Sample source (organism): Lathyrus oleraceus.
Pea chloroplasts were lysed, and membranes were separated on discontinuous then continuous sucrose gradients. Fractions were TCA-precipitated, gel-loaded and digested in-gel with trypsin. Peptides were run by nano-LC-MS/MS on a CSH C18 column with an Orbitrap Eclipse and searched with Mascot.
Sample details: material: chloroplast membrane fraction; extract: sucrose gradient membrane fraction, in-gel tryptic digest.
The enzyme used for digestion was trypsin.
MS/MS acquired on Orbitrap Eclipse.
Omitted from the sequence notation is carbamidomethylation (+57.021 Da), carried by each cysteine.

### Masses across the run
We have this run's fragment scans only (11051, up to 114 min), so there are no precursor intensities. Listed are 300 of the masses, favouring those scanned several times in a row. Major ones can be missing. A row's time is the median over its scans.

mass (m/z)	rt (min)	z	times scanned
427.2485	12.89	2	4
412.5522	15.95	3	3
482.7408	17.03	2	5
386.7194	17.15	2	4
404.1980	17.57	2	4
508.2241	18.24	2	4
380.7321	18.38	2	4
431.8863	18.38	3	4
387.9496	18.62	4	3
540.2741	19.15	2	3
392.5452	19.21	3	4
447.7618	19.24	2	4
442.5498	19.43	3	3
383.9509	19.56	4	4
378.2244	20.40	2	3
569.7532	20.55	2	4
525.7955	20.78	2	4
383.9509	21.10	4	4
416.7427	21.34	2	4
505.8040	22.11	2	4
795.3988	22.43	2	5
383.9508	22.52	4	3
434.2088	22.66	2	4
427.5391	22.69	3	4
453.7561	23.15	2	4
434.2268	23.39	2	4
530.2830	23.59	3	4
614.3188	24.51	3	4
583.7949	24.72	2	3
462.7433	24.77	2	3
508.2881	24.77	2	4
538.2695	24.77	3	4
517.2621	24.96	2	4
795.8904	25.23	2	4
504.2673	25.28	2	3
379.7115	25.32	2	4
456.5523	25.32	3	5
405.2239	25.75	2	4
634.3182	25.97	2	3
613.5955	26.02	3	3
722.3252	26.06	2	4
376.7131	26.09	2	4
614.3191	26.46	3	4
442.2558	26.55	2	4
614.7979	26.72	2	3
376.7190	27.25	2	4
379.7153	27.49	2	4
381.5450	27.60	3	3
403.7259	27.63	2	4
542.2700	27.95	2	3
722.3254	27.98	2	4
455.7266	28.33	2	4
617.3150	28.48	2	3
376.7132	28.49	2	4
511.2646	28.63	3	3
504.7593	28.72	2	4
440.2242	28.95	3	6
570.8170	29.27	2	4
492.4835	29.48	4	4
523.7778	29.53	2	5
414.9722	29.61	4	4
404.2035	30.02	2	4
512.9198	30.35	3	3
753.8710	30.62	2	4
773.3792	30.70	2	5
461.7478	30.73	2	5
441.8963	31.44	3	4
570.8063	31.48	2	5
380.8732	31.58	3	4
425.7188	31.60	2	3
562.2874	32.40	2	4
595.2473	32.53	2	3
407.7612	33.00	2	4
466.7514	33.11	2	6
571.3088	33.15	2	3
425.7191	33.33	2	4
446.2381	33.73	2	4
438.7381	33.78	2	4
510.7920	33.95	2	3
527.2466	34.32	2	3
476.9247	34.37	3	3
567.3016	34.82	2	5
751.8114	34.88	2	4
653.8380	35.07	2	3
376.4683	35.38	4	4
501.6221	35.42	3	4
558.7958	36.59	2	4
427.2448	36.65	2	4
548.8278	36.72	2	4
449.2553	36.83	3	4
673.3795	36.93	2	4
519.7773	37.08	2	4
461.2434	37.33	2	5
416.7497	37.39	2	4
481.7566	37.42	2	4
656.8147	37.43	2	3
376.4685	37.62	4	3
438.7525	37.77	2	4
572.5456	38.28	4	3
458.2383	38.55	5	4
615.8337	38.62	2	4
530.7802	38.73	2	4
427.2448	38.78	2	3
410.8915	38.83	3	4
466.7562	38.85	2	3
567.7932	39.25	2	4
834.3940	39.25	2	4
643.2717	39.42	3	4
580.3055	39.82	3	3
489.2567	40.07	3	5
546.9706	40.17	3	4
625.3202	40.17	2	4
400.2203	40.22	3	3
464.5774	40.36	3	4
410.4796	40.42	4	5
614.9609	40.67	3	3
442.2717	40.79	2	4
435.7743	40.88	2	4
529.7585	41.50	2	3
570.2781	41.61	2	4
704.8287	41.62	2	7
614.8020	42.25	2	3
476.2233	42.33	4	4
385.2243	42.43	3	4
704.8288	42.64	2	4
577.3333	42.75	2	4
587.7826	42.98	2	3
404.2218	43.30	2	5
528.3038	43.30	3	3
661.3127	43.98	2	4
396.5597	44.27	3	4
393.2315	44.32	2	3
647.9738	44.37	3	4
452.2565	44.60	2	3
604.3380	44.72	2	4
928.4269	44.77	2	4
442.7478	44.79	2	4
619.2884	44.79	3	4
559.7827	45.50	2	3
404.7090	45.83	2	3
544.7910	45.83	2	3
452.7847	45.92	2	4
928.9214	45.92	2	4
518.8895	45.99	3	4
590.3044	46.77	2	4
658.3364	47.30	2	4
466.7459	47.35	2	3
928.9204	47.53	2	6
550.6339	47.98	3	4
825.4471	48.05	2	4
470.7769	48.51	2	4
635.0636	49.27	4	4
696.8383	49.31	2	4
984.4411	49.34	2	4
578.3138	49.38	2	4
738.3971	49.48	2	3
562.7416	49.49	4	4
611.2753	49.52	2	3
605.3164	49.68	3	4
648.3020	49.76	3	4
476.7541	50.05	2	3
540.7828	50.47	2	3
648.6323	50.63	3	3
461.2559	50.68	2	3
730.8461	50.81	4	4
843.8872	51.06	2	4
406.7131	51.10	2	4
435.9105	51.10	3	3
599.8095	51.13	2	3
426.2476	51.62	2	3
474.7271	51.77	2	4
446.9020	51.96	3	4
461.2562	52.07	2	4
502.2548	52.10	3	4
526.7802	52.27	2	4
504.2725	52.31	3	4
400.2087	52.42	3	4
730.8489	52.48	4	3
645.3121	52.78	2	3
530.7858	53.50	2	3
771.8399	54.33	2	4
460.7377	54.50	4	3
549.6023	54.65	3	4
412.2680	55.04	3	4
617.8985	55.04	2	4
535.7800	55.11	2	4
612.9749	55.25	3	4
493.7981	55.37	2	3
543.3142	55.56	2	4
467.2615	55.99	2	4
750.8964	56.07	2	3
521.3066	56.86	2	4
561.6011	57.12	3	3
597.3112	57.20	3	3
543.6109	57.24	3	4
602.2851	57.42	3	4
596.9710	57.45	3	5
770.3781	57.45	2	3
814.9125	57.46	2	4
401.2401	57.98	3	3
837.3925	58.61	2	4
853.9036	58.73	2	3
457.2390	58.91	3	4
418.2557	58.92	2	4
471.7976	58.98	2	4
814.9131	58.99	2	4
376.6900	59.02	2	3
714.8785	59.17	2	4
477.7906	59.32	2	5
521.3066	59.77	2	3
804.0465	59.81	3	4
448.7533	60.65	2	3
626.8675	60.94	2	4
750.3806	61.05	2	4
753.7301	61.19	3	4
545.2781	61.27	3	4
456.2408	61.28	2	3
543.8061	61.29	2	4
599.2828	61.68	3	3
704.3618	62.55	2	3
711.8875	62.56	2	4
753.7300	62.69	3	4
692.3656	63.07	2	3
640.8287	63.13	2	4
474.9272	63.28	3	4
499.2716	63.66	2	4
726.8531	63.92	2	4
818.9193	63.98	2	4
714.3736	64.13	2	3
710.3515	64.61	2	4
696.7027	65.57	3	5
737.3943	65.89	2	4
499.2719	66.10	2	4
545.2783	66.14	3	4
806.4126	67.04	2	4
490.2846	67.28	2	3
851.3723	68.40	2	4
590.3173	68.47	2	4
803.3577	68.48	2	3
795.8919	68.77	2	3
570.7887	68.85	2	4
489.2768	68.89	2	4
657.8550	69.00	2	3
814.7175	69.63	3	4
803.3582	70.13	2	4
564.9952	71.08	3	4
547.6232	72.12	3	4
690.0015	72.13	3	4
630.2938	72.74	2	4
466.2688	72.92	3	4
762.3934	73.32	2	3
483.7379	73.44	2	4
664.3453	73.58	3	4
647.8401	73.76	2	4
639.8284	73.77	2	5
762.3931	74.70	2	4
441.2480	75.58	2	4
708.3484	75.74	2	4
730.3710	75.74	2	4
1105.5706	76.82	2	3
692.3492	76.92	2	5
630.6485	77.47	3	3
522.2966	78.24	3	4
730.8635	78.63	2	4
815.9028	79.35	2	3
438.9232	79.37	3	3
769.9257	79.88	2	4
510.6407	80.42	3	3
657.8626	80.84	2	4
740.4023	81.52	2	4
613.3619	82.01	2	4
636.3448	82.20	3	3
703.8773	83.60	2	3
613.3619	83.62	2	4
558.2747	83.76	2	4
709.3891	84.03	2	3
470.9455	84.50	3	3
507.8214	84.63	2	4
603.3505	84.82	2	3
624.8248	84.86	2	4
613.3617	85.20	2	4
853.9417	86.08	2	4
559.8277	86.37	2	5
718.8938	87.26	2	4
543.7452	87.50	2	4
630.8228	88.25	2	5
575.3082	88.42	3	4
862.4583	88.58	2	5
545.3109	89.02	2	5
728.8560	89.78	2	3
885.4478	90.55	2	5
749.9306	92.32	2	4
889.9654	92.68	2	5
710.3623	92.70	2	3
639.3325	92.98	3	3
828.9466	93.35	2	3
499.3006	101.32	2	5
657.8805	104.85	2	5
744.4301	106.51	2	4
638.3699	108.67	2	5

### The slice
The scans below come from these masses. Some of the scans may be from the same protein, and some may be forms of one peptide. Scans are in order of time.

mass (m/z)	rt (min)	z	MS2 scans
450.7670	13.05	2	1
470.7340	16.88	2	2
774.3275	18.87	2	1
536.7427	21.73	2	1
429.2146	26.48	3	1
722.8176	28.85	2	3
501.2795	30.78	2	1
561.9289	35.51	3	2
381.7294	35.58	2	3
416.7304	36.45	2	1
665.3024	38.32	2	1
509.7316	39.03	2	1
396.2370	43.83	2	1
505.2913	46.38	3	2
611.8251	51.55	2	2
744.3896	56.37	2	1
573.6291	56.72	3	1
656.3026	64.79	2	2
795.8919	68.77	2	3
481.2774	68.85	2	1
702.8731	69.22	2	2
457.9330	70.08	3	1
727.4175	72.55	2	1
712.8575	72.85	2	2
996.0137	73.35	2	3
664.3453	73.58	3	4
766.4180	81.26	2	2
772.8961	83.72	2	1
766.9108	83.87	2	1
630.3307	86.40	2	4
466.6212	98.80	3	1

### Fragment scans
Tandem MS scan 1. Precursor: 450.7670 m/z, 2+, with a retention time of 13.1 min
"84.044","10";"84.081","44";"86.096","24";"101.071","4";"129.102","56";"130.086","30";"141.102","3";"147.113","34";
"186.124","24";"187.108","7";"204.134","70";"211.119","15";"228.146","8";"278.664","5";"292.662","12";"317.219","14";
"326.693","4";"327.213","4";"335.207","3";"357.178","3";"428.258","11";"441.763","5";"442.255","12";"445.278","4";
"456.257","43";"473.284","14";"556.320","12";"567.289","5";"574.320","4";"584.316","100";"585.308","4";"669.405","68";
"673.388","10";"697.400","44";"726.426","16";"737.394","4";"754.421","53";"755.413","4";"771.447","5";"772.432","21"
Putative IDs: {"ARVEQLGK": "99%"}
From: Protein TIC110, chloroplastic (TIC110, O24303)
Assignments: y1+ = 147.113; y2+ = 204.134; y3+ = 317.219; y4+ = 445.278; y5+ = 574.320; y6+ = 673.388; b2+ = 228.146; b3+ = 327.213; b4+ = 456.257; b5+ = 584.316; b5++ = 292.662; b6+ = 697.400; b7+ = 754.421; y1-H2O+ = 129.102; y1-NH3+ = 130.086; y2-H2O+ = 186.124; y2-NH3+ = 187.108; b2-NH3+ = 211.119; b5-NH3+ = 567.289; b7-NH3+ = 737.394; a5+ = 556.320; a6+ = 669.405; a7+ = 726.426; prec-H2O++ = 441.763; prec-NH3++ = 442.255; int VEQ = 357.178; imm(E-H2O) = 84.044; imm(K-NH3) = 84.081; imm(L/I) = 86.096; imm(Q) = 101.071

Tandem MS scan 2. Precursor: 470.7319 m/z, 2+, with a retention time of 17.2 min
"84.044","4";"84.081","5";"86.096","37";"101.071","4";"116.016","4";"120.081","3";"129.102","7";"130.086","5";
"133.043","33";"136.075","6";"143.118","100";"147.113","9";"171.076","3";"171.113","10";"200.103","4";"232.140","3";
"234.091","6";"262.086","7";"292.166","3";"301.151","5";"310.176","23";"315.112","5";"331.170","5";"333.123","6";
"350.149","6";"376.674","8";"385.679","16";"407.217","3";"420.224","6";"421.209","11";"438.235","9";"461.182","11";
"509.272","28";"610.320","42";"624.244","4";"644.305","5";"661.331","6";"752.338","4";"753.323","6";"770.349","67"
Putative IDs: {"GLCTAQYK": "99%"}
From: Outer envelope pore protein 37, chloroplastic (OEP37, Q4LDF9)
Assignments: y1+ = 147.113; y2+ = 310.176; y3+ = 438.235; y4+ = 509.272; y5+ = 610.320; y6+ = 770.349; y6++ = 385.679; b2+ = 171.113; y1-H2O+ = 129.102; y1-NH3+ = 130.086; y2-H2O+ = 292.166; y3-H2O+ = 420.224; y3-NH3+ = 421.209; y6-H2O+ = 752.338; y6-NH3+ = 753.323; y6-H2O++ = 376.674; a2+ = 143.118; int AQ = 200.103; int CT-CO = 234.091; int CT = 262.086; int TAQ = 301.151; int CTA-H2O = 315.112; int CTA = 333.123; int CTAQ = 461.182; imm(Q-NH3) = 84.044; imm(K-NH3) = 84.081; imm(L/I) = 86.096; imm(Q) = 101.071; imm(C(cam)) = 133.043; imm(Y) = 136.075

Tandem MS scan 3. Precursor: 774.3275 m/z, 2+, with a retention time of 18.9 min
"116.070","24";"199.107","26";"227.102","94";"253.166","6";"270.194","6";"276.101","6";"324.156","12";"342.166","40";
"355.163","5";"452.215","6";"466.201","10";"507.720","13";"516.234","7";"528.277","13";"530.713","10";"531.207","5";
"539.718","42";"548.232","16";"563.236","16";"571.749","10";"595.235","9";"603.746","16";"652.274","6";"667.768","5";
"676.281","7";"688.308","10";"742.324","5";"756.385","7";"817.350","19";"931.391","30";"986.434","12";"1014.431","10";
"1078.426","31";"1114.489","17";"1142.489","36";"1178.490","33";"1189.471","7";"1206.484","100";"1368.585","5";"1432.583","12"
Putative IDs: {"IREECENM(ox)QPEP": "99%"}
From: Cysteine synthase (KIW84_073094, A0A9D4VMZ2)
Assignments: y1+ = 116.070; y3+ = 342.166; b2+ = 270.194; b4+ = 528.277; b5+ = 688.308; b6+ = 817.350; b7+ = 931.391; b7++ = 466.201; b8+ = 1078.426; b8++ = 539.718; b9+ = 1206.484; b9++ = 603.746; b10++ = 652.274; b11+ = 1432.583; y2-H2O+ = 227.102; y3-H2O+ = 324.156; y4-H2O+ = 452.215; b2-NH3+ = 253.166; b8-CH4SO+ = 1014.431; b8-H2O++ = 530.713; b8-NH3++ = 531.207; b9-CH4SO+ = 1142.489; b9-NH3+ = 1189.471; b9-NH3++ = 595.235; b11-CH4SO+ = 1368.585; a9+ = 1178.490; prec-CH4SO++ = 742.324; int M(ox)Q = 276.101; int QPE = 355.163

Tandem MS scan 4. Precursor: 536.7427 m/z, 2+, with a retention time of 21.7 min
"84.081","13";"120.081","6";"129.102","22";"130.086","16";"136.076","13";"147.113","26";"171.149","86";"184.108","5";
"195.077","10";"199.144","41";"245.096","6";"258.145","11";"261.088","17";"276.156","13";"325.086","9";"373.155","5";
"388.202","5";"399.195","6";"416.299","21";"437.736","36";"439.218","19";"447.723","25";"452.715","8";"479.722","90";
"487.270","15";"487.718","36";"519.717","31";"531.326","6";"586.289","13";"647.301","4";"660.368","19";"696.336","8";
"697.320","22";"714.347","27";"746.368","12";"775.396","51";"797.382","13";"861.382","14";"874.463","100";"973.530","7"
Putative IDs: {"NPM(ox)QFYEK": "99%"}
From: ATP-dependent zinc metalloprotease FTSH 12 (KIW84_044279, A0A9D4XHG0)
Assignments: y1+ = 147.113; y2+ = 276.156; y3+ = 439.218; y4+ = 586.289; y5+ = 714.347; y6+ = 861.382; y7++ = 479.722; y1-H2O+ = 129.102; y1-NH3+ = 130.086; y2-H2O+ = 258.145; y5-H2O+ = 696.336; y5-NH3+ = 697.320; y6-CH4SO+ = 797.382; y7-CH4SO++ = 447.723; b2-NH3+ = 195.077; a2+ = 184.108; int PM(ox)Q = 373.155; imm(K-NH3) = 84.081; imm(F) = 120.081; imm(Y) = 136.076
Likely co-fragmented peptide: VVVDEDLRK/2 at m/z 536.80, with b2+ = 199.144; y3+ = 416.299; y4+ = 531.326; y5+ = 660.368; y6+ = 775.396; y7+ = 874.463; y8+ = 973.530

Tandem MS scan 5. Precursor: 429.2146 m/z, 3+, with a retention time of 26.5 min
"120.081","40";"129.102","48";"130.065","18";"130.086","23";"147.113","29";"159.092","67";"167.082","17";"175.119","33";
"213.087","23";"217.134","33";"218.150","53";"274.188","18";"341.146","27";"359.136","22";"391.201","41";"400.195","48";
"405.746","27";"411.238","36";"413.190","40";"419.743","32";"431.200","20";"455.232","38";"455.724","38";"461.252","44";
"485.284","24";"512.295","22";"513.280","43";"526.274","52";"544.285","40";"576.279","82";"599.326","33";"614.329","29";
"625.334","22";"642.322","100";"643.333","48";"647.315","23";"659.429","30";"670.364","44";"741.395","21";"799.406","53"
Putative IDs: {"GGPFQEASTHVR": "99%"}
From: Uncharacterized protein (KIW84_050406, A0A9D5AC14)
Assignments: y1+ = 175.119; y2+ = 274.188; y4+ = 512.295; y5+ = 599.326; y6+ = 670.364; y7+ = 799.406; y7-H2O++ = 391.201; y8-H2O++ = 455.232; y8-NH3++ = 455.724; imm(F) = 120.081

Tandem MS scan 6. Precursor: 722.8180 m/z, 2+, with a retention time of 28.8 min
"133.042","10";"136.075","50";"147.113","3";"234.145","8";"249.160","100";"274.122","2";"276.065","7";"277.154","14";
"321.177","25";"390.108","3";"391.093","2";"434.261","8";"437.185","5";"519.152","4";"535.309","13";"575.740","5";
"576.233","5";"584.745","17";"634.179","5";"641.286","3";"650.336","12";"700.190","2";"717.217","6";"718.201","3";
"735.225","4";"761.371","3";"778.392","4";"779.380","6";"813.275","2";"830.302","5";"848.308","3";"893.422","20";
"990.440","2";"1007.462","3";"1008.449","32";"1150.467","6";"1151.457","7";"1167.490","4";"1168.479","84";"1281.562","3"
Putative IDs: no reliable match
Several fragments fit a peptide of similar m/z: YICDNQDTISSK/2 at m/z 722.33, with y1+ = 147.113; y2+ = 234.145; b2+ = 277.154; y3+ = 321.177; y4+ = 434.261; b3+ = 437.185; y5+ = 535.309; y6+ = 650.336; y7+ = 778.392; y9+ = 1007.462; y10+ = 1167.490

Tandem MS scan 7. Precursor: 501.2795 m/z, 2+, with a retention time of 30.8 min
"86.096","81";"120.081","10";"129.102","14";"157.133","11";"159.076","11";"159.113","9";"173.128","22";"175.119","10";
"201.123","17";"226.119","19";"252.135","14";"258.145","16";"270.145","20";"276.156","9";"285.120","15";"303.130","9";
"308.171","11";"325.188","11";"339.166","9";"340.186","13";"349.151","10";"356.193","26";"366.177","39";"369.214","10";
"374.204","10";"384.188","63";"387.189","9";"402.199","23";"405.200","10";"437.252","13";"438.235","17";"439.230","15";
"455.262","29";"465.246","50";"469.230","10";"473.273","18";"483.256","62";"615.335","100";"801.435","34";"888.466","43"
Putative IDs: {"ISSVPIEEK": "99%"}
From: Uncharacterized protein (KIW84_056900, A0A9D4WZJ3)
Assignments: y2+ = 276.156; y3+ = 405.200; y5+ = 615.335; y5++ = 308.171; y7+ = 801.435; y8+ = 888.466; b2+ = 201.123; y1-H2O+ = 129.102; y2-H2O+ = 258.145; y3-H2O+ = 387.189; b3-H2O+ = 270.145; b4-H2O+ = 369.214; a2+ = 173.128; int PIE = 340.186; int PIEE = 469.230; imm(L/I) = 86.096

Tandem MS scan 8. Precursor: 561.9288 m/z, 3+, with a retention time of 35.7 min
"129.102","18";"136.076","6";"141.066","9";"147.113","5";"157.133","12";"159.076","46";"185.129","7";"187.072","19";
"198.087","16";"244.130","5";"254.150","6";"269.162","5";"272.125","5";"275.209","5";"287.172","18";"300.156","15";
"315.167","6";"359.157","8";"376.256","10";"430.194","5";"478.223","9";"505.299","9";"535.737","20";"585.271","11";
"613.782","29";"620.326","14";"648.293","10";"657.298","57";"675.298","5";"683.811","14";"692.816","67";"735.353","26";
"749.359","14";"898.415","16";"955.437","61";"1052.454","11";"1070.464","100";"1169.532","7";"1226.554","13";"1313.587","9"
Putative IDs: {"DAIASGVDGYDDETKK": "99%"}
From: Protein TIC110, chloroplastic (TIC110, O24303)
Assignments: y1+ = 147.113; y2+ = 275.209; y3+ = 376.256; y4+ = 505.299; y5+ = 620.326; y6+ = 735.353; y7+ = 898.415; y8+ = 955.437; y8++ = 478.223; y9+ = 1070.464; y9++ = 535.737; y10+ = 1169.532; y10++ = 585.271; y11+ = 1226.554; y11++ = 613.782; y12+ = 1313.587; y12++ = 657.298; y13++ = 692.816; y14++ = 749.359; b2+ = 187.072; b3+ = 300.156; y1-H2O+ = 129.102; y9-H2O+ = 1052.454; y12-H2O++ = 648.293; y13-H2O++ = 683.811; a2+ = 159.076; int AI-CO = 157.133; int AI = 185.129; int SGV = 244.130; int GVD = 272.125; int ASGV = 315.167; int SGVD = 359.157; imm(Y) = 136.076

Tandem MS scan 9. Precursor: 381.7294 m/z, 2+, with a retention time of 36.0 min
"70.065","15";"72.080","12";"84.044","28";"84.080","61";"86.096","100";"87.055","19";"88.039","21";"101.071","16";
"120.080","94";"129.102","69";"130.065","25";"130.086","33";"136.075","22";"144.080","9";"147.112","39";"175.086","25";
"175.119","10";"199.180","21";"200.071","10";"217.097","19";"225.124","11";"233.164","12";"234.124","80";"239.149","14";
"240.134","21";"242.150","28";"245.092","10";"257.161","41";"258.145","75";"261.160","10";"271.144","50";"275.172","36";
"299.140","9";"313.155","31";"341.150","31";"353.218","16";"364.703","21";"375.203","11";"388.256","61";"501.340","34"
Putative IDs: unknown

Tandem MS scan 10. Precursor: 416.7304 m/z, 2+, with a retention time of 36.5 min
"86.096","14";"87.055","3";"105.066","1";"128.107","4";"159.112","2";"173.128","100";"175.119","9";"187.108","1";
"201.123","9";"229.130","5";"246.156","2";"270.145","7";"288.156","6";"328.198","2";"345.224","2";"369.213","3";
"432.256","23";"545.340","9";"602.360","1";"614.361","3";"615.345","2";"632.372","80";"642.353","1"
Putative IDs: no peptide assigned

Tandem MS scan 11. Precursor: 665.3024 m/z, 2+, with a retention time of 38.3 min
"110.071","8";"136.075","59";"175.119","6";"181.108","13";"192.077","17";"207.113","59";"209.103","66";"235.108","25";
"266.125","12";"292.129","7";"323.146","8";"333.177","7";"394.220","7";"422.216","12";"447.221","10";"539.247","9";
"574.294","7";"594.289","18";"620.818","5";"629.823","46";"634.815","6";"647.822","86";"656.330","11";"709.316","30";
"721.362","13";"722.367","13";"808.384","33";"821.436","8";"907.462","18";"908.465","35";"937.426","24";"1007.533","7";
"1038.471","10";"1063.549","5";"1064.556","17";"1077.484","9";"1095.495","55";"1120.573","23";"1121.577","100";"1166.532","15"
Putative IDs: {"YAGTEVDFNGEK": "99%"}
From: 20 kDa chaperonin, chloroplastic (KIW84_013778, A0A9D5GY82)
Assignments: y3+ = 333.177; y4+ = 447.221; y5+ = 594.289; y6+ = 709.316; y7+ = 808.384; y8+ = 937.426; y9+ = 1038.471; y10+ = 1095.495; y11+ = 1166.532; b2+ = 235.108; b3+ = 292.129; y10-H2O+ = 1077.484; y10-H2O++ = 539.247; a2+ = 207.113; imm(Y) = 136.075

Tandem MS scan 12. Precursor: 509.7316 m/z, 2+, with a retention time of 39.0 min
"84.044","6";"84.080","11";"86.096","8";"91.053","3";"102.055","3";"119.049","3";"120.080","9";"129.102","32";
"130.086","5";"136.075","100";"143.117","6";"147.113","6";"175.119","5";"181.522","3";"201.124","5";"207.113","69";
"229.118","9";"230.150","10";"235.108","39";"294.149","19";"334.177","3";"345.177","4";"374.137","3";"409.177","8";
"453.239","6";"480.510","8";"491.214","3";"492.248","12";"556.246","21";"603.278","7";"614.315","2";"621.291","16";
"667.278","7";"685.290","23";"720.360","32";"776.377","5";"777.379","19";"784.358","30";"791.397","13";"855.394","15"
Putative IDs: {"YAVEFDM(ox)K": "99%"}
From: ATP-dependent zinc metalloprotease FTSH 12 (KIW84_044279, A0A9D4XHG0)
Assignments: y1+ = 147.113; y2+ = 294.149; y3+ = 409.177; y4+ = 556.246; y5+ = 685.290; y6+ = 784.358; y7+ = 855.394; b2+ = 235.108; b3+ = 334.177; y1-H2O+ = 129.102; y1-NH3+ = 130.086; y2-CH4SO+ = 230.150; y3-CH4SO+ = 345.177; y4-CH4SO+ = 492.248; y5-CH4SO+ = 621.291; y5-H2O+ = 667.278; y6-CH4SO+ = 720.360; y7-CH4SO+ = 791.397; a2+ = 207.113; int VE-CO = 201.124; int VE = 229.118; int VEFD = 491.214; imm(E-H2O) = 84.044; imm(K-NH3) = 84.080; imm(E) = 102.055; imm(F) = 120.080; imm(Y) = 136.075

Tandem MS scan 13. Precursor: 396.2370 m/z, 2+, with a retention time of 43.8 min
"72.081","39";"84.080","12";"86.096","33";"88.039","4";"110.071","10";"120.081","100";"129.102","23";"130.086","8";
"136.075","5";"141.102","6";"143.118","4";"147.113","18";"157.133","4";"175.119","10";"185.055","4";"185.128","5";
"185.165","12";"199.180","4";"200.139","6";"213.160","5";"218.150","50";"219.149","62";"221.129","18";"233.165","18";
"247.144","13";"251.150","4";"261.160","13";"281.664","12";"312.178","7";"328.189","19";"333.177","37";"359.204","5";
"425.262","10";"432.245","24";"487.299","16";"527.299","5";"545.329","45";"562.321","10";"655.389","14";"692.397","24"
Putative IDs: {"VFLVDAK": "99%"}
From: Protease Do-like 5 (KIW84_015113, A0A9D5BPN0)
Assignments: y1+ = 147.113; y2+ = 218.150; y3+ = 333.177; y4+ = 432.245; y5+ = 545.329; y6+ = 692.397; b2+ = 247.144; y1-H2O+ = 129.102; y1-NH3+ = 130.086; y2-H2O+ = 200.139; a2+ = 219.149; int LV-CO = 185.165; int LV = 213.160; int FL-CO = 233.165; int FL = 261.160; int LVD = 328.189; imm(V) = 72.081; imm(K-NH3) = 84.080; imm(L/I) = 86.096; imm(D) = 88.039; imm(F) = 120.081

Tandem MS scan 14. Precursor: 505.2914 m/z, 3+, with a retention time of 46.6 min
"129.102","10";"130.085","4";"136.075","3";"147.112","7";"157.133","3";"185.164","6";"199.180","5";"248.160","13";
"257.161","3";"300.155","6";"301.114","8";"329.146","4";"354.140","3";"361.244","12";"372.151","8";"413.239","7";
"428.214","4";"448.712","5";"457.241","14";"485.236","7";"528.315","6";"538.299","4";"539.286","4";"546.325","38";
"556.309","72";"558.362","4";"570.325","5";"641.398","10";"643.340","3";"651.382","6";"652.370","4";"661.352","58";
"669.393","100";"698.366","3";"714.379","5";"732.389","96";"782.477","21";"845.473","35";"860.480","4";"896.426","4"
Putative IDs: {"KQAEVLLADGQLTK": "99%"}
From: Protein TIC110, chloroplastic (TIC110, O24303)
Assignments: y1+ = 147.112; y2+ = 248.160; y3+ = 361.244; y5+ = 546.325; y6+ = 661.352; y7+ = 732.389; y8+ = 845.473; b2+ = 257.161; b4+ = 457.241; b5+ = 556.309; b6+ = 669.393; b7+ = 782.477; y1-H2O+ = 129.102; y1-NH3+ = 130.085; y5-H2O+ = 528.315; y6-H2O+ = 643.340; y7-H2O+ = 714.379; b5-H2O+ = 538.299; b5-NH3+ = 539.286; b6-H2O+ = 651.382; b6-NH3+ = 652.370; a6+ = 641.398; int AEV = 300.155; int DGQ = 301.114; int QAE = 329.146; int ADGQ = 372.151; int AEVL = 413.239; int QAEV = 428.214

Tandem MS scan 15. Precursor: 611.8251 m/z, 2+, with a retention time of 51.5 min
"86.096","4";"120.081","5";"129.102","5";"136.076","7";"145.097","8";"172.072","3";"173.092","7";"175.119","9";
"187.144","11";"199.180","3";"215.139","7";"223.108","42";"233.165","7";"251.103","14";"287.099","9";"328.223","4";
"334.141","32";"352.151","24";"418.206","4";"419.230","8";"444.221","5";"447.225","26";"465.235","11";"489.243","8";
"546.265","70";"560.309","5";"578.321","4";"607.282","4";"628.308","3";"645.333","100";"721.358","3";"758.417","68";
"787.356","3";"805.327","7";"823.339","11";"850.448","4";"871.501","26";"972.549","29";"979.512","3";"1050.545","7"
Putative IDs: {"SYTLIVGANER": "99%"}
From: PsbP C-terminal domain-containing protein (KIW84_066365, A0A9D4WJD8)
Assignments: y1+ = 175.119; y3+ = 418.206; y4+ = 489.243; y5+ = 546.265; y6+ = 645.333; y7+ = 758.417; y8+ = 871.501; y9+ = 972.549; b2+ = 251.103; b3+ = 352.151; b4+ = 465.235; b5+ = 578.321; y6-NH3+ = 628.308; b3-H2O+ = 334.141; b4-H2O+ = 447.225; b5-H2O+ = 560.309; a2+ = 223.108; int TL-CO = 187.144; int TL = 215.139; int TLI = 328.223; imm(L/I) = 86.096; imm(Y) = 136.076

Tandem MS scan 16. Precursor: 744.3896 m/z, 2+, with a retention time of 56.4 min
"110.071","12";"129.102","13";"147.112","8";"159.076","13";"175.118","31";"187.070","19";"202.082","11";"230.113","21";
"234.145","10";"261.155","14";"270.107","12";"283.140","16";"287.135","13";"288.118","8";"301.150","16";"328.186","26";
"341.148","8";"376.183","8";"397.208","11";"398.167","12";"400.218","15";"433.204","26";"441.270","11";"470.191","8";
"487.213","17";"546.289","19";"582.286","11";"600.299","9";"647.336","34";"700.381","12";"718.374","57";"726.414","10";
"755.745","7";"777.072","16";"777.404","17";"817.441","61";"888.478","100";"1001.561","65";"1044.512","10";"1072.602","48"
Putative IDs: {"GETQALAVATLGDNK": "99%"}
From: polyribonucleotide nucleotidyltransferase (KIW84_032907, A0A9D5B2D4)
Assignments: y1+ = 147.112; y2+ = 261.155; y3+ = 376.183; y4+ = 433.204; y5+ = 546.289; y6+ = 647.336; y7+ = 718.374; y8+ = 817.441; y9+ = 888.478; y10+ = 1001.561; y11+ = 1072.602; b2+ = 187.070; b3+ = 288.118; b5+ = 487.213; b6+ = 600.299; y1-H2O+ = 129.102; y8-H2O++ = 400.218; b3-H2O+ = 270.107; b4-H2O+ = 398.167; b5-NH3+ = 470.191; b6-H2O+ = 582.286; a2+ = 159.076; int TQ = 230.113; int TQA-H2O = 283.140; int TQA = 301.150

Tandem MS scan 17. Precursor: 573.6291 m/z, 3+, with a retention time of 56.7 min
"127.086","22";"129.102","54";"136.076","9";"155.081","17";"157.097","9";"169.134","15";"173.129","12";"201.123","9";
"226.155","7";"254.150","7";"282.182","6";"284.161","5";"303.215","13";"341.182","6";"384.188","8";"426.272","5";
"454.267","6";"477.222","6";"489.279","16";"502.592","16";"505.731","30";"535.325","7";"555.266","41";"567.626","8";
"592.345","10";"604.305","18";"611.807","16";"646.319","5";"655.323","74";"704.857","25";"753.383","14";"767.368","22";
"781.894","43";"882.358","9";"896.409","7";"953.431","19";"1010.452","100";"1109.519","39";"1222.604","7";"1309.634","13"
Putative IDs: {"GVGPVSLVGGEYDADRK": "99%"}
From: Protein TIC110, chloroplastic (TIC110, O24303)
Assignments: y2+ = 303.215; y4+ = 489.279; y5+ = 604.305; y6+ = 767.368; y6++ = 384.188; y7+ = 896.409; y8+ = 953.431; y8++ = 477.222; y9+ = 1010.452; y9++ = 505.731; y10+ = 1109.519; y10++ = 555.266; y11+ = 1222.604; y11++ = 611.807; y12+ = 1309.634; y12++ = 655.323; y13++ = 704.857; y14++ = 753.383; y14+++ = 502.592; y15++ = 781.894; b2+ = 157.097; y12-H2O++ = 646.319; b7-H2O+ = 592.345; a2+ = 129.102; prec-H2O+++ = 567.626; int GP-CO = 127.086; int GP = 155.081; int SL-CO = 173.129; int SL = 201.123; int VGP = 254.150; int PVS = 284.161; int GPVS = 341.182; imm(Y) = 136.076

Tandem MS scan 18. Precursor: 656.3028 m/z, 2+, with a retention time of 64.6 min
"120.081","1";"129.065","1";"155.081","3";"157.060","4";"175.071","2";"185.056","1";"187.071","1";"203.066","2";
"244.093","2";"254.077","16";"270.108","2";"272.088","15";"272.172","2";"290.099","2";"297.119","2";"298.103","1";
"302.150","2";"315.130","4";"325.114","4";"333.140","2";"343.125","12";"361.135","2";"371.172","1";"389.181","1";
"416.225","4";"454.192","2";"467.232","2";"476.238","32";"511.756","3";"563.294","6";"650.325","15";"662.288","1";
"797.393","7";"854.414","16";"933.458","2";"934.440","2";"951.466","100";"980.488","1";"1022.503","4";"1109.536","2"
Putative IDs: no reliable match

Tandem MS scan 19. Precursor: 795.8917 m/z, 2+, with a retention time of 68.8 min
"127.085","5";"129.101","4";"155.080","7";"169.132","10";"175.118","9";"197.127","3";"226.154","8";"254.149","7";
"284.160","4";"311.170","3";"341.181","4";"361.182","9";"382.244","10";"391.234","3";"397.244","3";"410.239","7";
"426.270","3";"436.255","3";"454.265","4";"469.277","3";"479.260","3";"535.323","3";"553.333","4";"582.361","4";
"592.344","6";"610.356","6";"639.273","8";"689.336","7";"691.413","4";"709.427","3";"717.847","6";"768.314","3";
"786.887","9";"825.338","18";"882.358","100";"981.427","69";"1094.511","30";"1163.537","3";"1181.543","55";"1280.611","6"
Against scan 17, the neutral mass is about 128.10 Da lighter. Moved by the same mass: that scan's y2+ to 175.118 (y1+ here), y4+ to 361.182 (y3+ here), y6+ to 639.273 (y5+ here), y7+ to 768.314 (y6+ here), y8+ to 825.338 (y7+ here).
Putative IDs: {"GVGPVSLVGGEYDADR": "99%"}
From: Protein TIC110, chloroplastic (TIC110, O24303)
Assignments: y1+ = 175.118; y3+ = 361.182; y5+ = 639.273; y6+ = 768.314; y7+ = 825.338; y8+ = 882.358; y9+ = 981.427; y10+ = 1094.511; y11+ = 1181.543; y12+ = 1280.611; y13++ = 689.336; y14++ = 717.847; b4+ = 311.170; b5+ = 410.239; b7+ = 610.356; b8+ = 709.427; y11-H2O+ = 1163.537; b6-H2O+ = 479.260; b7-H2O+ = 592.344; b8-H2O+ = 691.413; a2+ = 129.101; a5+ = 382.244; a7+ = 582.361; prec-H2O++ = 786.887; int GP-CO = 127.085; int GP = 155.080; int PV-CO = 169.132; int PV = 197.127; int VGP = 254.149; int PVS = 284.160; int GPVS = 341.181; int PVSL = 397.244; int PVSLVG = 553.333

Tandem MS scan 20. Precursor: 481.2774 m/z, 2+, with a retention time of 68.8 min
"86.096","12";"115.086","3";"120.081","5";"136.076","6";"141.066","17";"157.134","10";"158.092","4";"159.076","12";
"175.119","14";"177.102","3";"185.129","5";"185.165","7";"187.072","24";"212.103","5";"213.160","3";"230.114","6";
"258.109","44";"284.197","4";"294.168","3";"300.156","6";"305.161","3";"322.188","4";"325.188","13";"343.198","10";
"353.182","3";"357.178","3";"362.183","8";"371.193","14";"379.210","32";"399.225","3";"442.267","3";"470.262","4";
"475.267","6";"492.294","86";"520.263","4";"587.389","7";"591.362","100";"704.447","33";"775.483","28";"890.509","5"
Putative IDs: {"ADALVIGFR": "99%"}
From: Rieske domain-containing protein (KIW84_071846, A0A9D4VJC8)
Assignments: y1+ = 175.119; y2+ = 322.188; y3+ = 379.210; y4+ = 492.294; y5+ = 591.362; y6+ = 704.447; y7+ = 775.483; y8+ = 890.509; b2+ = 187.072; b3+ = 258.109; b4+ = 371.193; b5+ = 470.262; y1-NH3+ = 158.092; y2-NH3+ = 305.161; y3-NH3+ = 362.183; y4-NH3+ = 475.267; b4-H2O+ = 353.182; a2+ = 159.076; a3+ = 230.114; a4+ = 343.198; a5+ = 442.267; int AL-CO = 157.134; int AL = 185.129; int LV-CO = 185.165; int LV = 213.160; int ALV = 284.197; int DAL = 300.156; int DALV = 399.225; imm(L/I) = 86.096; imm(F) = 120.081

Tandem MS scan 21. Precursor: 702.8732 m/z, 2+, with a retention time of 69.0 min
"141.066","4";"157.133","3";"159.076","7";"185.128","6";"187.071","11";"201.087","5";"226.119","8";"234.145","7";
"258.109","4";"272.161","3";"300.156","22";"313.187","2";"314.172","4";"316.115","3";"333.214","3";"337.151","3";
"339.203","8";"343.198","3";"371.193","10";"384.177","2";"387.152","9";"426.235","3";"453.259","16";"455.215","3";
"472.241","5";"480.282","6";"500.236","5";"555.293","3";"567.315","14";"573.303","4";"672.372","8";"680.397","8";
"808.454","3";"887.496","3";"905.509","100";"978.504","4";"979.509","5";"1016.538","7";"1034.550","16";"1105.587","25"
Putative IDs: {"GEIAEPQISFVSK": "99%"}
From: Outer envelope pore protein 37, chloroplastic (OEP37, Q4LDF9)
Assignments: y2+ = 234.145; y3+ = 333.214; y4+ = 480.282; y5+ = 567.315; y6+ = 680.397; y7+ = 808.454; y8+ = 905.509; y8++ = 453.259; y9+ = 1034.550; y10+ = 1105.587; b2+ = 187.071; b3+ = 300.156; b4+ = 371.193; b5+ = 500.236; y8-H2O+ = 887.496; y9-H2O+ = 1016.538; a2+ = 159.076; a3+ = 272.161; a4+ = 343.198; a5+ = 472.241; int IA-CO = 157.133; int IA = 185.128; int AE = 201.087; int PQ = 226.119; int EIA = 314.172; int PQI = 339.203; int PQIS = 426.235; int PQISF = 573.303; int PQISFV = 672.372

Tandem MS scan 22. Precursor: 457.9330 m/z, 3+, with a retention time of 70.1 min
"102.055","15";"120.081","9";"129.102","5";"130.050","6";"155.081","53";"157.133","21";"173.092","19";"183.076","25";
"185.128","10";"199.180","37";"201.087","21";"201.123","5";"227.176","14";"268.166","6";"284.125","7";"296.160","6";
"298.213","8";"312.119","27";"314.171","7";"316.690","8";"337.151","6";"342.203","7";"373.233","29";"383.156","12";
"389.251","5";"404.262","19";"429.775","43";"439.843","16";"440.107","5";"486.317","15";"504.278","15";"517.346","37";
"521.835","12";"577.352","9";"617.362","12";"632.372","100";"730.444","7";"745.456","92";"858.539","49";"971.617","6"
Putative IDs: {"EAEAILLDITRK": "99%"}
From: Protein TIC110, chloroplastic (TIC110, O24303)
Assignments: y3+ = 404.262; y4+ = 517.346; y5+ = 632.372; y5++ = 316.690; y6+ = 745.456; y6++ = 373.233; y7+ = 858.539; y7++ = 429.775; y8+ = 971.617; y8++ = 486.317; y9++ = 521.835; b2+ = 201.087; y1-H2O+ = 129.102; y10-H2O++ = 577.352; b2-H2O+ = 183.076; b3-H2O+ = 312.119; b4-H2O+ = 383.156; a1+ = 102.055; a2+ = 173.092; int AI-CO = 157.133; int AI = 185.128; int IL-CO = 199.180; int IL = 227.176; int EAI-H2O = 296.160; int AIL = 298.213; int EAI = 314.171; int LLD = 342.203

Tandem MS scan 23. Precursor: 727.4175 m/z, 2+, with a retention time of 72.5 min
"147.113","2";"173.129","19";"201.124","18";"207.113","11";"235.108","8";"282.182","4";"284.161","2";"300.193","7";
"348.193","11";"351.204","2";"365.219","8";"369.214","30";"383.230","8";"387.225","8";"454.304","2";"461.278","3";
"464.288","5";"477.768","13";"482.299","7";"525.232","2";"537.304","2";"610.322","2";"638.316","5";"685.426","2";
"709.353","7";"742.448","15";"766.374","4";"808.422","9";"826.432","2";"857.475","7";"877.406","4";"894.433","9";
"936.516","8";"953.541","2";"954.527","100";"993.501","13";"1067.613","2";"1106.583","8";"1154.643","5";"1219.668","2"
Putative IDs: not identified
Several fragments fit a peptide of similar m/z: TVVSIPNGPSALAVK/2 at m/z 726.93, with y1+ = 147.113; b2+ = 201.124; b3+ = 300.193; b4+ = 387.225; y7+ = 685.426; y8+ = 742.448; y10+ = 953.541

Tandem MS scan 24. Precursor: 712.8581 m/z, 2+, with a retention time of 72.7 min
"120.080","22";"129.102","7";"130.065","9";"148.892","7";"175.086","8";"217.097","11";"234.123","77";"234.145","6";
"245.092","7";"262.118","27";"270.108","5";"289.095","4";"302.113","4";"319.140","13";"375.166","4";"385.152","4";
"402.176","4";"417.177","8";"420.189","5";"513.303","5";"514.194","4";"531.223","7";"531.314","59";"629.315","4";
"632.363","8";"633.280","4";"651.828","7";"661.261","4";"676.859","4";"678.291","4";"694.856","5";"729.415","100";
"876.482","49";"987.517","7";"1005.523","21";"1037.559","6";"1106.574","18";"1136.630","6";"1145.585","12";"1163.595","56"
Putative IDs: {"NFGTEFPTPSLSK": "99%"}
From: ATP-dependent zinc metalloprotease FTSH 12 (KIW84_044279, A0A9D4XHG0)
Assignments: y2+ = 234.145; y5+ = 531.314; y6+ = 632.363; y7+ = 729.415; y8+ = 876.482; y9+ = 1005.523; y10+ = 1106.574; y11+ = 1163.595; b2+ = 262.118; b3+ = 319.140; b4+ = 420.189; y1-H2O+ = 129.102; y5-H2O+ = 513.303; y9-H2O+ = 987.517; y11-H2O+ = 1145.585; b2-NH3+ = 245.092; b3-NH3+ = 302.113; b4-H2O+ = 402.176; b5-H2O+ = 531.223; b6-H2O+ = 678.291; a2+ = 234.123; imm(F) = 120.080

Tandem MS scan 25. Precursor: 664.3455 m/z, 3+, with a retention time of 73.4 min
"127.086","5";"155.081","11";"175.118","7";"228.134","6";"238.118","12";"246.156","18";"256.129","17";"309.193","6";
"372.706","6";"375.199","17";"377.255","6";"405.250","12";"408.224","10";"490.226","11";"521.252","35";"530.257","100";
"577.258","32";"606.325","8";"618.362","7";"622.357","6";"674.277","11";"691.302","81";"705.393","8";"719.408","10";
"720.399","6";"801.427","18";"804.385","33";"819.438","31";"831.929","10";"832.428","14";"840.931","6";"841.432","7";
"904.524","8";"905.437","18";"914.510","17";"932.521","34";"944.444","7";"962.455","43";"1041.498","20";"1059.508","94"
Putative IDs: {"VGGPPPLSGGLPGTLNSDEAR": "99%"}
From: 16 kDa subunit of oxygen evolving system of photosystem II (psbQ, Q7Y1T5)
Assignments: y1+ = 175.118; y2+ = 246.156; y3+ = 375.199; y4+ = 490.226; y5+ = 577.258; y6+ = 691.302; y7+ = 804.385; y8+ = 905.437; y9+ = 962.455; y10+ = 1059.508; y10++ = 530.257; y17++ = 840.931; b5+ = 408.224; b7+ = 618.362; b8+ = 705.393; b10+ = 819.438; b11+ = 932.521; y6-NH3+ = 674.277; y9-H2O+ = 944.444; y10-H2O+ = 1041.498; y10-H2O++ = 521.252; y17-H2O++ = 831.929; b10-H2O+ = 801.427; b11-H2O+ = 914.510; a11+ = 904.524; int GP-CO = 127.086; int GP = 155.081; int LN = 228.134; int PGT-H2O = 238.118; int PGT = 256.129; int PPPL = 405.250; y17-H2O++ 13C = 832.428; y17++ 13C = 841.432

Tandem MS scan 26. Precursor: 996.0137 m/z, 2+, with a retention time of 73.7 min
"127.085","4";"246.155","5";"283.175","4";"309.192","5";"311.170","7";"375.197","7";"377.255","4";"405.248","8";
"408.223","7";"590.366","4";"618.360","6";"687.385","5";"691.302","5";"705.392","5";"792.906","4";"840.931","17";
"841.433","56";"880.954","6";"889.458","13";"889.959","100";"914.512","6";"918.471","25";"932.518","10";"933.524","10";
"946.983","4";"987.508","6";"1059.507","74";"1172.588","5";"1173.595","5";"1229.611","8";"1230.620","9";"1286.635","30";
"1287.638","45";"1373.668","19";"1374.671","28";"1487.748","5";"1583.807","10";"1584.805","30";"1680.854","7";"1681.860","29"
Same neutral mass as scan 25, in a different charge state and at about the same time. The peaks in common include that scan's b7+, b8+, b11+, y2+, y3+, y6+, y10+ and y17++.
Putative IDs: {"VGGPPPLSGGLPGTLNSDEAR": "99%"}
From: 16 kDa subunit of oxygen evolving system of photosystem II (psbQ, Q7Y1T5)
Assignments: y2+ = 246.155; y3+ = 375.197; y6+ = 691.302; y10+ = 1059.507; y11+ = 1172.588; y12+ = 1229.611; y13+ = 1286.635; y14+ = 1373.668; y16+ = 1583.807; y17+ = 1680.854; y17++ = 840.931; y18++ = 889.458; b4+ = 311.170; b5+ = 408.223; b7+ = 618.360; b8+ = 705.392; b11+ = 932.518; y18-NH3++ = 880.954; b8-H2O+ = 687.385; b11-H2O+ = 914.512; a4+ = 283.175; a7+ = 590.366; prec-NH3++ = 987.508; int PPPL = 405.248; b11+ 13C = 933.524; y11+ 13C = 1173.595; y12+ 13C = 1230.620; y13+ 13C = 1287.638; y14+ 13C = 1374.671

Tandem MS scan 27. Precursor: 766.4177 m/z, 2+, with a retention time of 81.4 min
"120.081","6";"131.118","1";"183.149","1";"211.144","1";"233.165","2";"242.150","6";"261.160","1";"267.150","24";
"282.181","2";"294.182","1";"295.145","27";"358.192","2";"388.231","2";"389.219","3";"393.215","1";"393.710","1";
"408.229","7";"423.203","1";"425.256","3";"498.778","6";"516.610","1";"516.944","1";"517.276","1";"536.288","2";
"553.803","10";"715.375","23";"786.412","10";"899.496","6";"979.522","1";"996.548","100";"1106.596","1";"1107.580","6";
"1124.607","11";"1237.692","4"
Putative IDs: {"FFIQPLAPTEAAAR": "99%"}
From: 16 kDa subunit of oxygen evolving system of photosystem II (psbQ, Q7Y1T5)
Assignments: y4+ = 388.231; y5+ = 517.276; y7+ = 715.375; y7++ = 358.192; y8+ = 786.412; y8++ = 393.710; y9+ = 899.496; y10+ = 996.548; y10++ = 498.778; y11+ = 1124.607; y12+ = 1237.692; b2+ = 295.145; b3+ = 408.229; b4+ = 536.288; y10-NH3+ = 979.522; y11-H2O+ = 1106.596; y11-NH3+ = 1107.580; y11-H2O++ = 553.803; a2+ = 267.150; int PL-CO = 183.149; int PL = 211.144; int FI-CO = 233.165; int IQ = 242.150; int FI = 261.160; int PLA = 282.181; int FIQ = 389.219; imm(F) = 120.081

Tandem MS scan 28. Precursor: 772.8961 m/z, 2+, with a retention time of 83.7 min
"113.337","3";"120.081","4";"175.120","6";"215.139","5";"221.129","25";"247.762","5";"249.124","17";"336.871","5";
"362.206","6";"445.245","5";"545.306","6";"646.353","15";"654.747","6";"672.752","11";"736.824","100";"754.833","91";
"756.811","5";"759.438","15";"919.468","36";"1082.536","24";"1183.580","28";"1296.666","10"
Putative IDs: {"TFLTYCLTGDVVR": "99%"}
From: Protein TIC110, chloroplastic (TIC110, O24303)
Assignments: y1+ = 175.120; y5+ = 545.306; y6+ = 646.353; y7+ = 759.438; y8+ = 919.468; y9+ = 1082.536; y10+ = 1183.580; y11+ = 1296.666; b2+ = 249.124; b3+ = 362.206; b4-H2O+ = 445.245; a2+ = 221.129; int LT = 215.139; imm(F) = 120.081

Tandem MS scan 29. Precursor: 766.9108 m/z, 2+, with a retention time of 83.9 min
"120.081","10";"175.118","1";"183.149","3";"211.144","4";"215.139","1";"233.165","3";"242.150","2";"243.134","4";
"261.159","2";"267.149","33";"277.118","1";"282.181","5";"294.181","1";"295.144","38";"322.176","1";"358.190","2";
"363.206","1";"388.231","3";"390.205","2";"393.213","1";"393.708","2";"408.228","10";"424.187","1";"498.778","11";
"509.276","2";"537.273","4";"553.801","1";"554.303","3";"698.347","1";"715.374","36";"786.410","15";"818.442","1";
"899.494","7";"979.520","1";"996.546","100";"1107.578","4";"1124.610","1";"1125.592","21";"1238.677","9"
Against scan 27, the neutral mass is about 0.99 Da heavier. Shared peaks include that scan's y4+, y7+, y7++, y8+, y8++, y9+, y10+ and y10++. Moved by the same mass: that scan's b4+ to 537.273, y11+ to 1125.592, y12+ to 1238.677.
Putative IDs: {"FFIQ(deam)PLAPTEAAAR": "99%"}
From: 16 kDa subunit of oxygen evolving system of photosystem II (psbQ, Q7Y1T5)
Assignments: y1+ = 175.118; y4+ = 388.231; y7+ = 715.374; y7++ = 358.190; y8+ = 786.410; y8++ = 393.708; y9+ = 899.494; y10+ = 996.546; y10++ = 498.778; y11+ = 1125.592; y12+ = 1238.677; b2+ = 295.144; b3+ = 408.228; b4+ = 537.273; b7+ = 818.442; y7-NH3+ = 698.347; y10-NH3+ = 979.520; y11-H2O+ = 1107.578; a2+ = 267.149; a4+ = 509.276; int PL-CO = 183.149; int PL = 211.144; int IQ(deam)-CO = 215.139; int FI-CO = 233.165; int IQ(deam) = 243.134; int FI = 261.159; int PLA = 282.181; int FIQ(deam) = 390.205; imm(F) = 120.081

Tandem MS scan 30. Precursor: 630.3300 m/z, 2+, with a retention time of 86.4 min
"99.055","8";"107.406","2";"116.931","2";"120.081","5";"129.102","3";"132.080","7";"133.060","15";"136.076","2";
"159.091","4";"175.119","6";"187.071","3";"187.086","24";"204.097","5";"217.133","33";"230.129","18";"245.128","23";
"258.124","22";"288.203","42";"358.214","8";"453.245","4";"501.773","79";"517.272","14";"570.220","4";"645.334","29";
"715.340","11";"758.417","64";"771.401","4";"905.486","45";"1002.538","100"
Putative IDs: {"AWPFLQNDLR": "99%"}
From: 16 kDa subunit of oxygen evolving system of photosystem II (psbQ, Q7Y1T5)
Assignments: y1+ = 175.119; y2+ = 288.203; y4+ = 517.272; y5+ = 645.334; y6+ = 758.417; y7+ = 905.486; y7++ = 453.245; y8+ = 1002.538; y8++ = 501.773; b2+ = 258.124; a2+ = 230.129; int PF-CO = 217.133; int PF = 245.128; int PFL = 358.214; int PFLQND = 715.340; imm(F) = 120.081; imm(W) = 159.091

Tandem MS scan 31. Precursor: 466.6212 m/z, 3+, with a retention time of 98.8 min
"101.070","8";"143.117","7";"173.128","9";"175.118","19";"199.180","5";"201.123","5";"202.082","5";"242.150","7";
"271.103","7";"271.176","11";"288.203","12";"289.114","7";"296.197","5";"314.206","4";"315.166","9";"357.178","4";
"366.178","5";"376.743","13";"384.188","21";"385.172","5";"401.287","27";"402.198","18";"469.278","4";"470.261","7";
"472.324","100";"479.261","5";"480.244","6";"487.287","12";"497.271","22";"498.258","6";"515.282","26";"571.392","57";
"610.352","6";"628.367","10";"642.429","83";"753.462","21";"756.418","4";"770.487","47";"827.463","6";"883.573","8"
Putative IDs: {"LSNSLIQAVALLR": "99%"}
From: Protein TIC110, chloroplastic (TIC110, O24303)
Assignments: y1+ = 175.118; y2+ = 288.203; y3+ = 401.287; y4+ = 472.324; y5+ = 571.392; y6+ = 642.429; y7+ = 770.487; y8+ = 883.573; b2+ = 201.123; b3+ = 315.166; b4+ = 402.198; b5+ = 515.282; b6+ = 628.367; b7+ = 756.418; b8+ = 827.463; y2-NH3+ = 271.176; y7-NH3+ = 753.462; b4-H2O+ = 384.188; b4-NH3+ = 385.172; b5-H2O+ = 497.271; b5-NH3+ = 498.258; b6-H2O+ = 610.352; a2+ = 173.128; a5+ = 487.287; int SN = 202.082; int IQ = 242.150; int SNS-H2O = 271.103; int SNS = 289.114; int SLI-H2O = 296.197; int SLI = 314.206; imm(Q) = 101.070

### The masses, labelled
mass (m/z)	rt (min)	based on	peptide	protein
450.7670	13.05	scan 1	ARVEQLGK	TIC110
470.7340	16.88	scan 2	GLCTAQYK	OEP37
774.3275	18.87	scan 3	IREECENM(ox)QPEP	Cysteine synthase (A0A9D4VMZ2)
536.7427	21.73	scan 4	NPM(ox)QFYEK	ATP-dependent zinc metalloprotease FTSH 12 (A0A9D4XHG0)
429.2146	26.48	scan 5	GGPFQEASTHVR	Uncharacterized protein (A0A9D5AC14)
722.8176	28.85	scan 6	unassigned	-
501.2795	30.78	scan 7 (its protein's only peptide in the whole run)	ISSVPIEEK	Uncharacterized protein (A0A9D4WZJ3) (rests on one peptide)
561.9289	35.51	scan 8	DAIASGVDGYDDETKK	TIC110
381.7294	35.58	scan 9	unassigned	-
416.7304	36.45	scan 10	unassigned	-
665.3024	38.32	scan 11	YAGTEVDFNGEK	20 kDa chaperonin, chloroplastic (A0A9D5GY82)
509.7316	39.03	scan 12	YAVEFDM(ox)K	ATP-dependent zinc metalloprotease FTSH 12 (A0A9D4XHG0)
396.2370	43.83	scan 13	VFLVDAK	Protease Do-like 5 (A0A9D5BPN0)
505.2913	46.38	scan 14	KQAEVLLADGQLTK	TIC110
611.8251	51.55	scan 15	SYTLIVGANER	PsbP C-terminal domain-containing protein (A0A9D4WJD8)
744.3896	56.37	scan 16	GETQALAVATLGDNK	polyribonucleotide nucleotidyltransferase (A0A9D5B2D4)
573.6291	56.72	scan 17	GVGPVSLVGGEYDADRK	TIC110
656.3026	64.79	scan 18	unassigned	-
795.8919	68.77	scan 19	GVGPVSLVGGEYDADR	TIC110
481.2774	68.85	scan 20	ADALVIGFR	Rieske domain-containing protein (A0A9D4VJC8)
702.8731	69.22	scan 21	GEIAEPQISFVSK	OEP37
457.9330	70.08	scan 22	EAEAILLDITRK	TIC110
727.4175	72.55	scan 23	unassigned	-
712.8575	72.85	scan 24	NFGTEFPTPSLSK	ATP-dependent zinc metalloprotease FTSH 12 (A0A9D4XHG0)
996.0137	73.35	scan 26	VGGPPPLSGGLPGTLNSDEAR	psbQ
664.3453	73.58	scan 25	VGGPPPLSGGLPGTLNSDEAR	psbQ
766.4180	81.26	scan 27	FFIQPLAPTEAAAR	psbQ
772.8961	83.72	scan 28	TFLTYCLTGDVVR	TIC110
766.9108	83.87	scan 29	FFIQ(deam)PLAPTEAAAR	psbQ
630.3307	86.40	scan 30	AWPFLQNDLR	psbQ
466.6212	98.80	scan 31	LSNSLIQAVALLR	TIC110

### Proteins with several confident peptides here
- Scans 1, 8, 14, 17, 19, 22, 28 and 31: 8 peptides of Protein TIC110, chloroplastic (TIC110, O24303). These scans cover residues 384-400, 442-453, 553-568, 706-718, 765-786 and 898-910 of its 996 residues.
- Scans 2 and 21: 2 peptides of Outer envelope pore protein 37, chloroplastic (OEP37, Q4LDF9). These scans cover residues 77-89 and 196-203 of its 329 residues.
- Scans 4, 12 and 24: 3 peptides of ATP-dependent zinc metalloprotease FTSH 12 (KIW84_044279, A0A9D4XHG0). These scans cover residues 102-114, 299-306 and 496-503 of its 990 residues.
- Scans 25, 26, 27, 29 and 30: 3 peptides of 16 kDa subunit of oxygen evolving system of photosystem II (psbQ, Q7Y1T5). These scans cover residues 93-113, 123-136 and 155-164 of its 234 residues.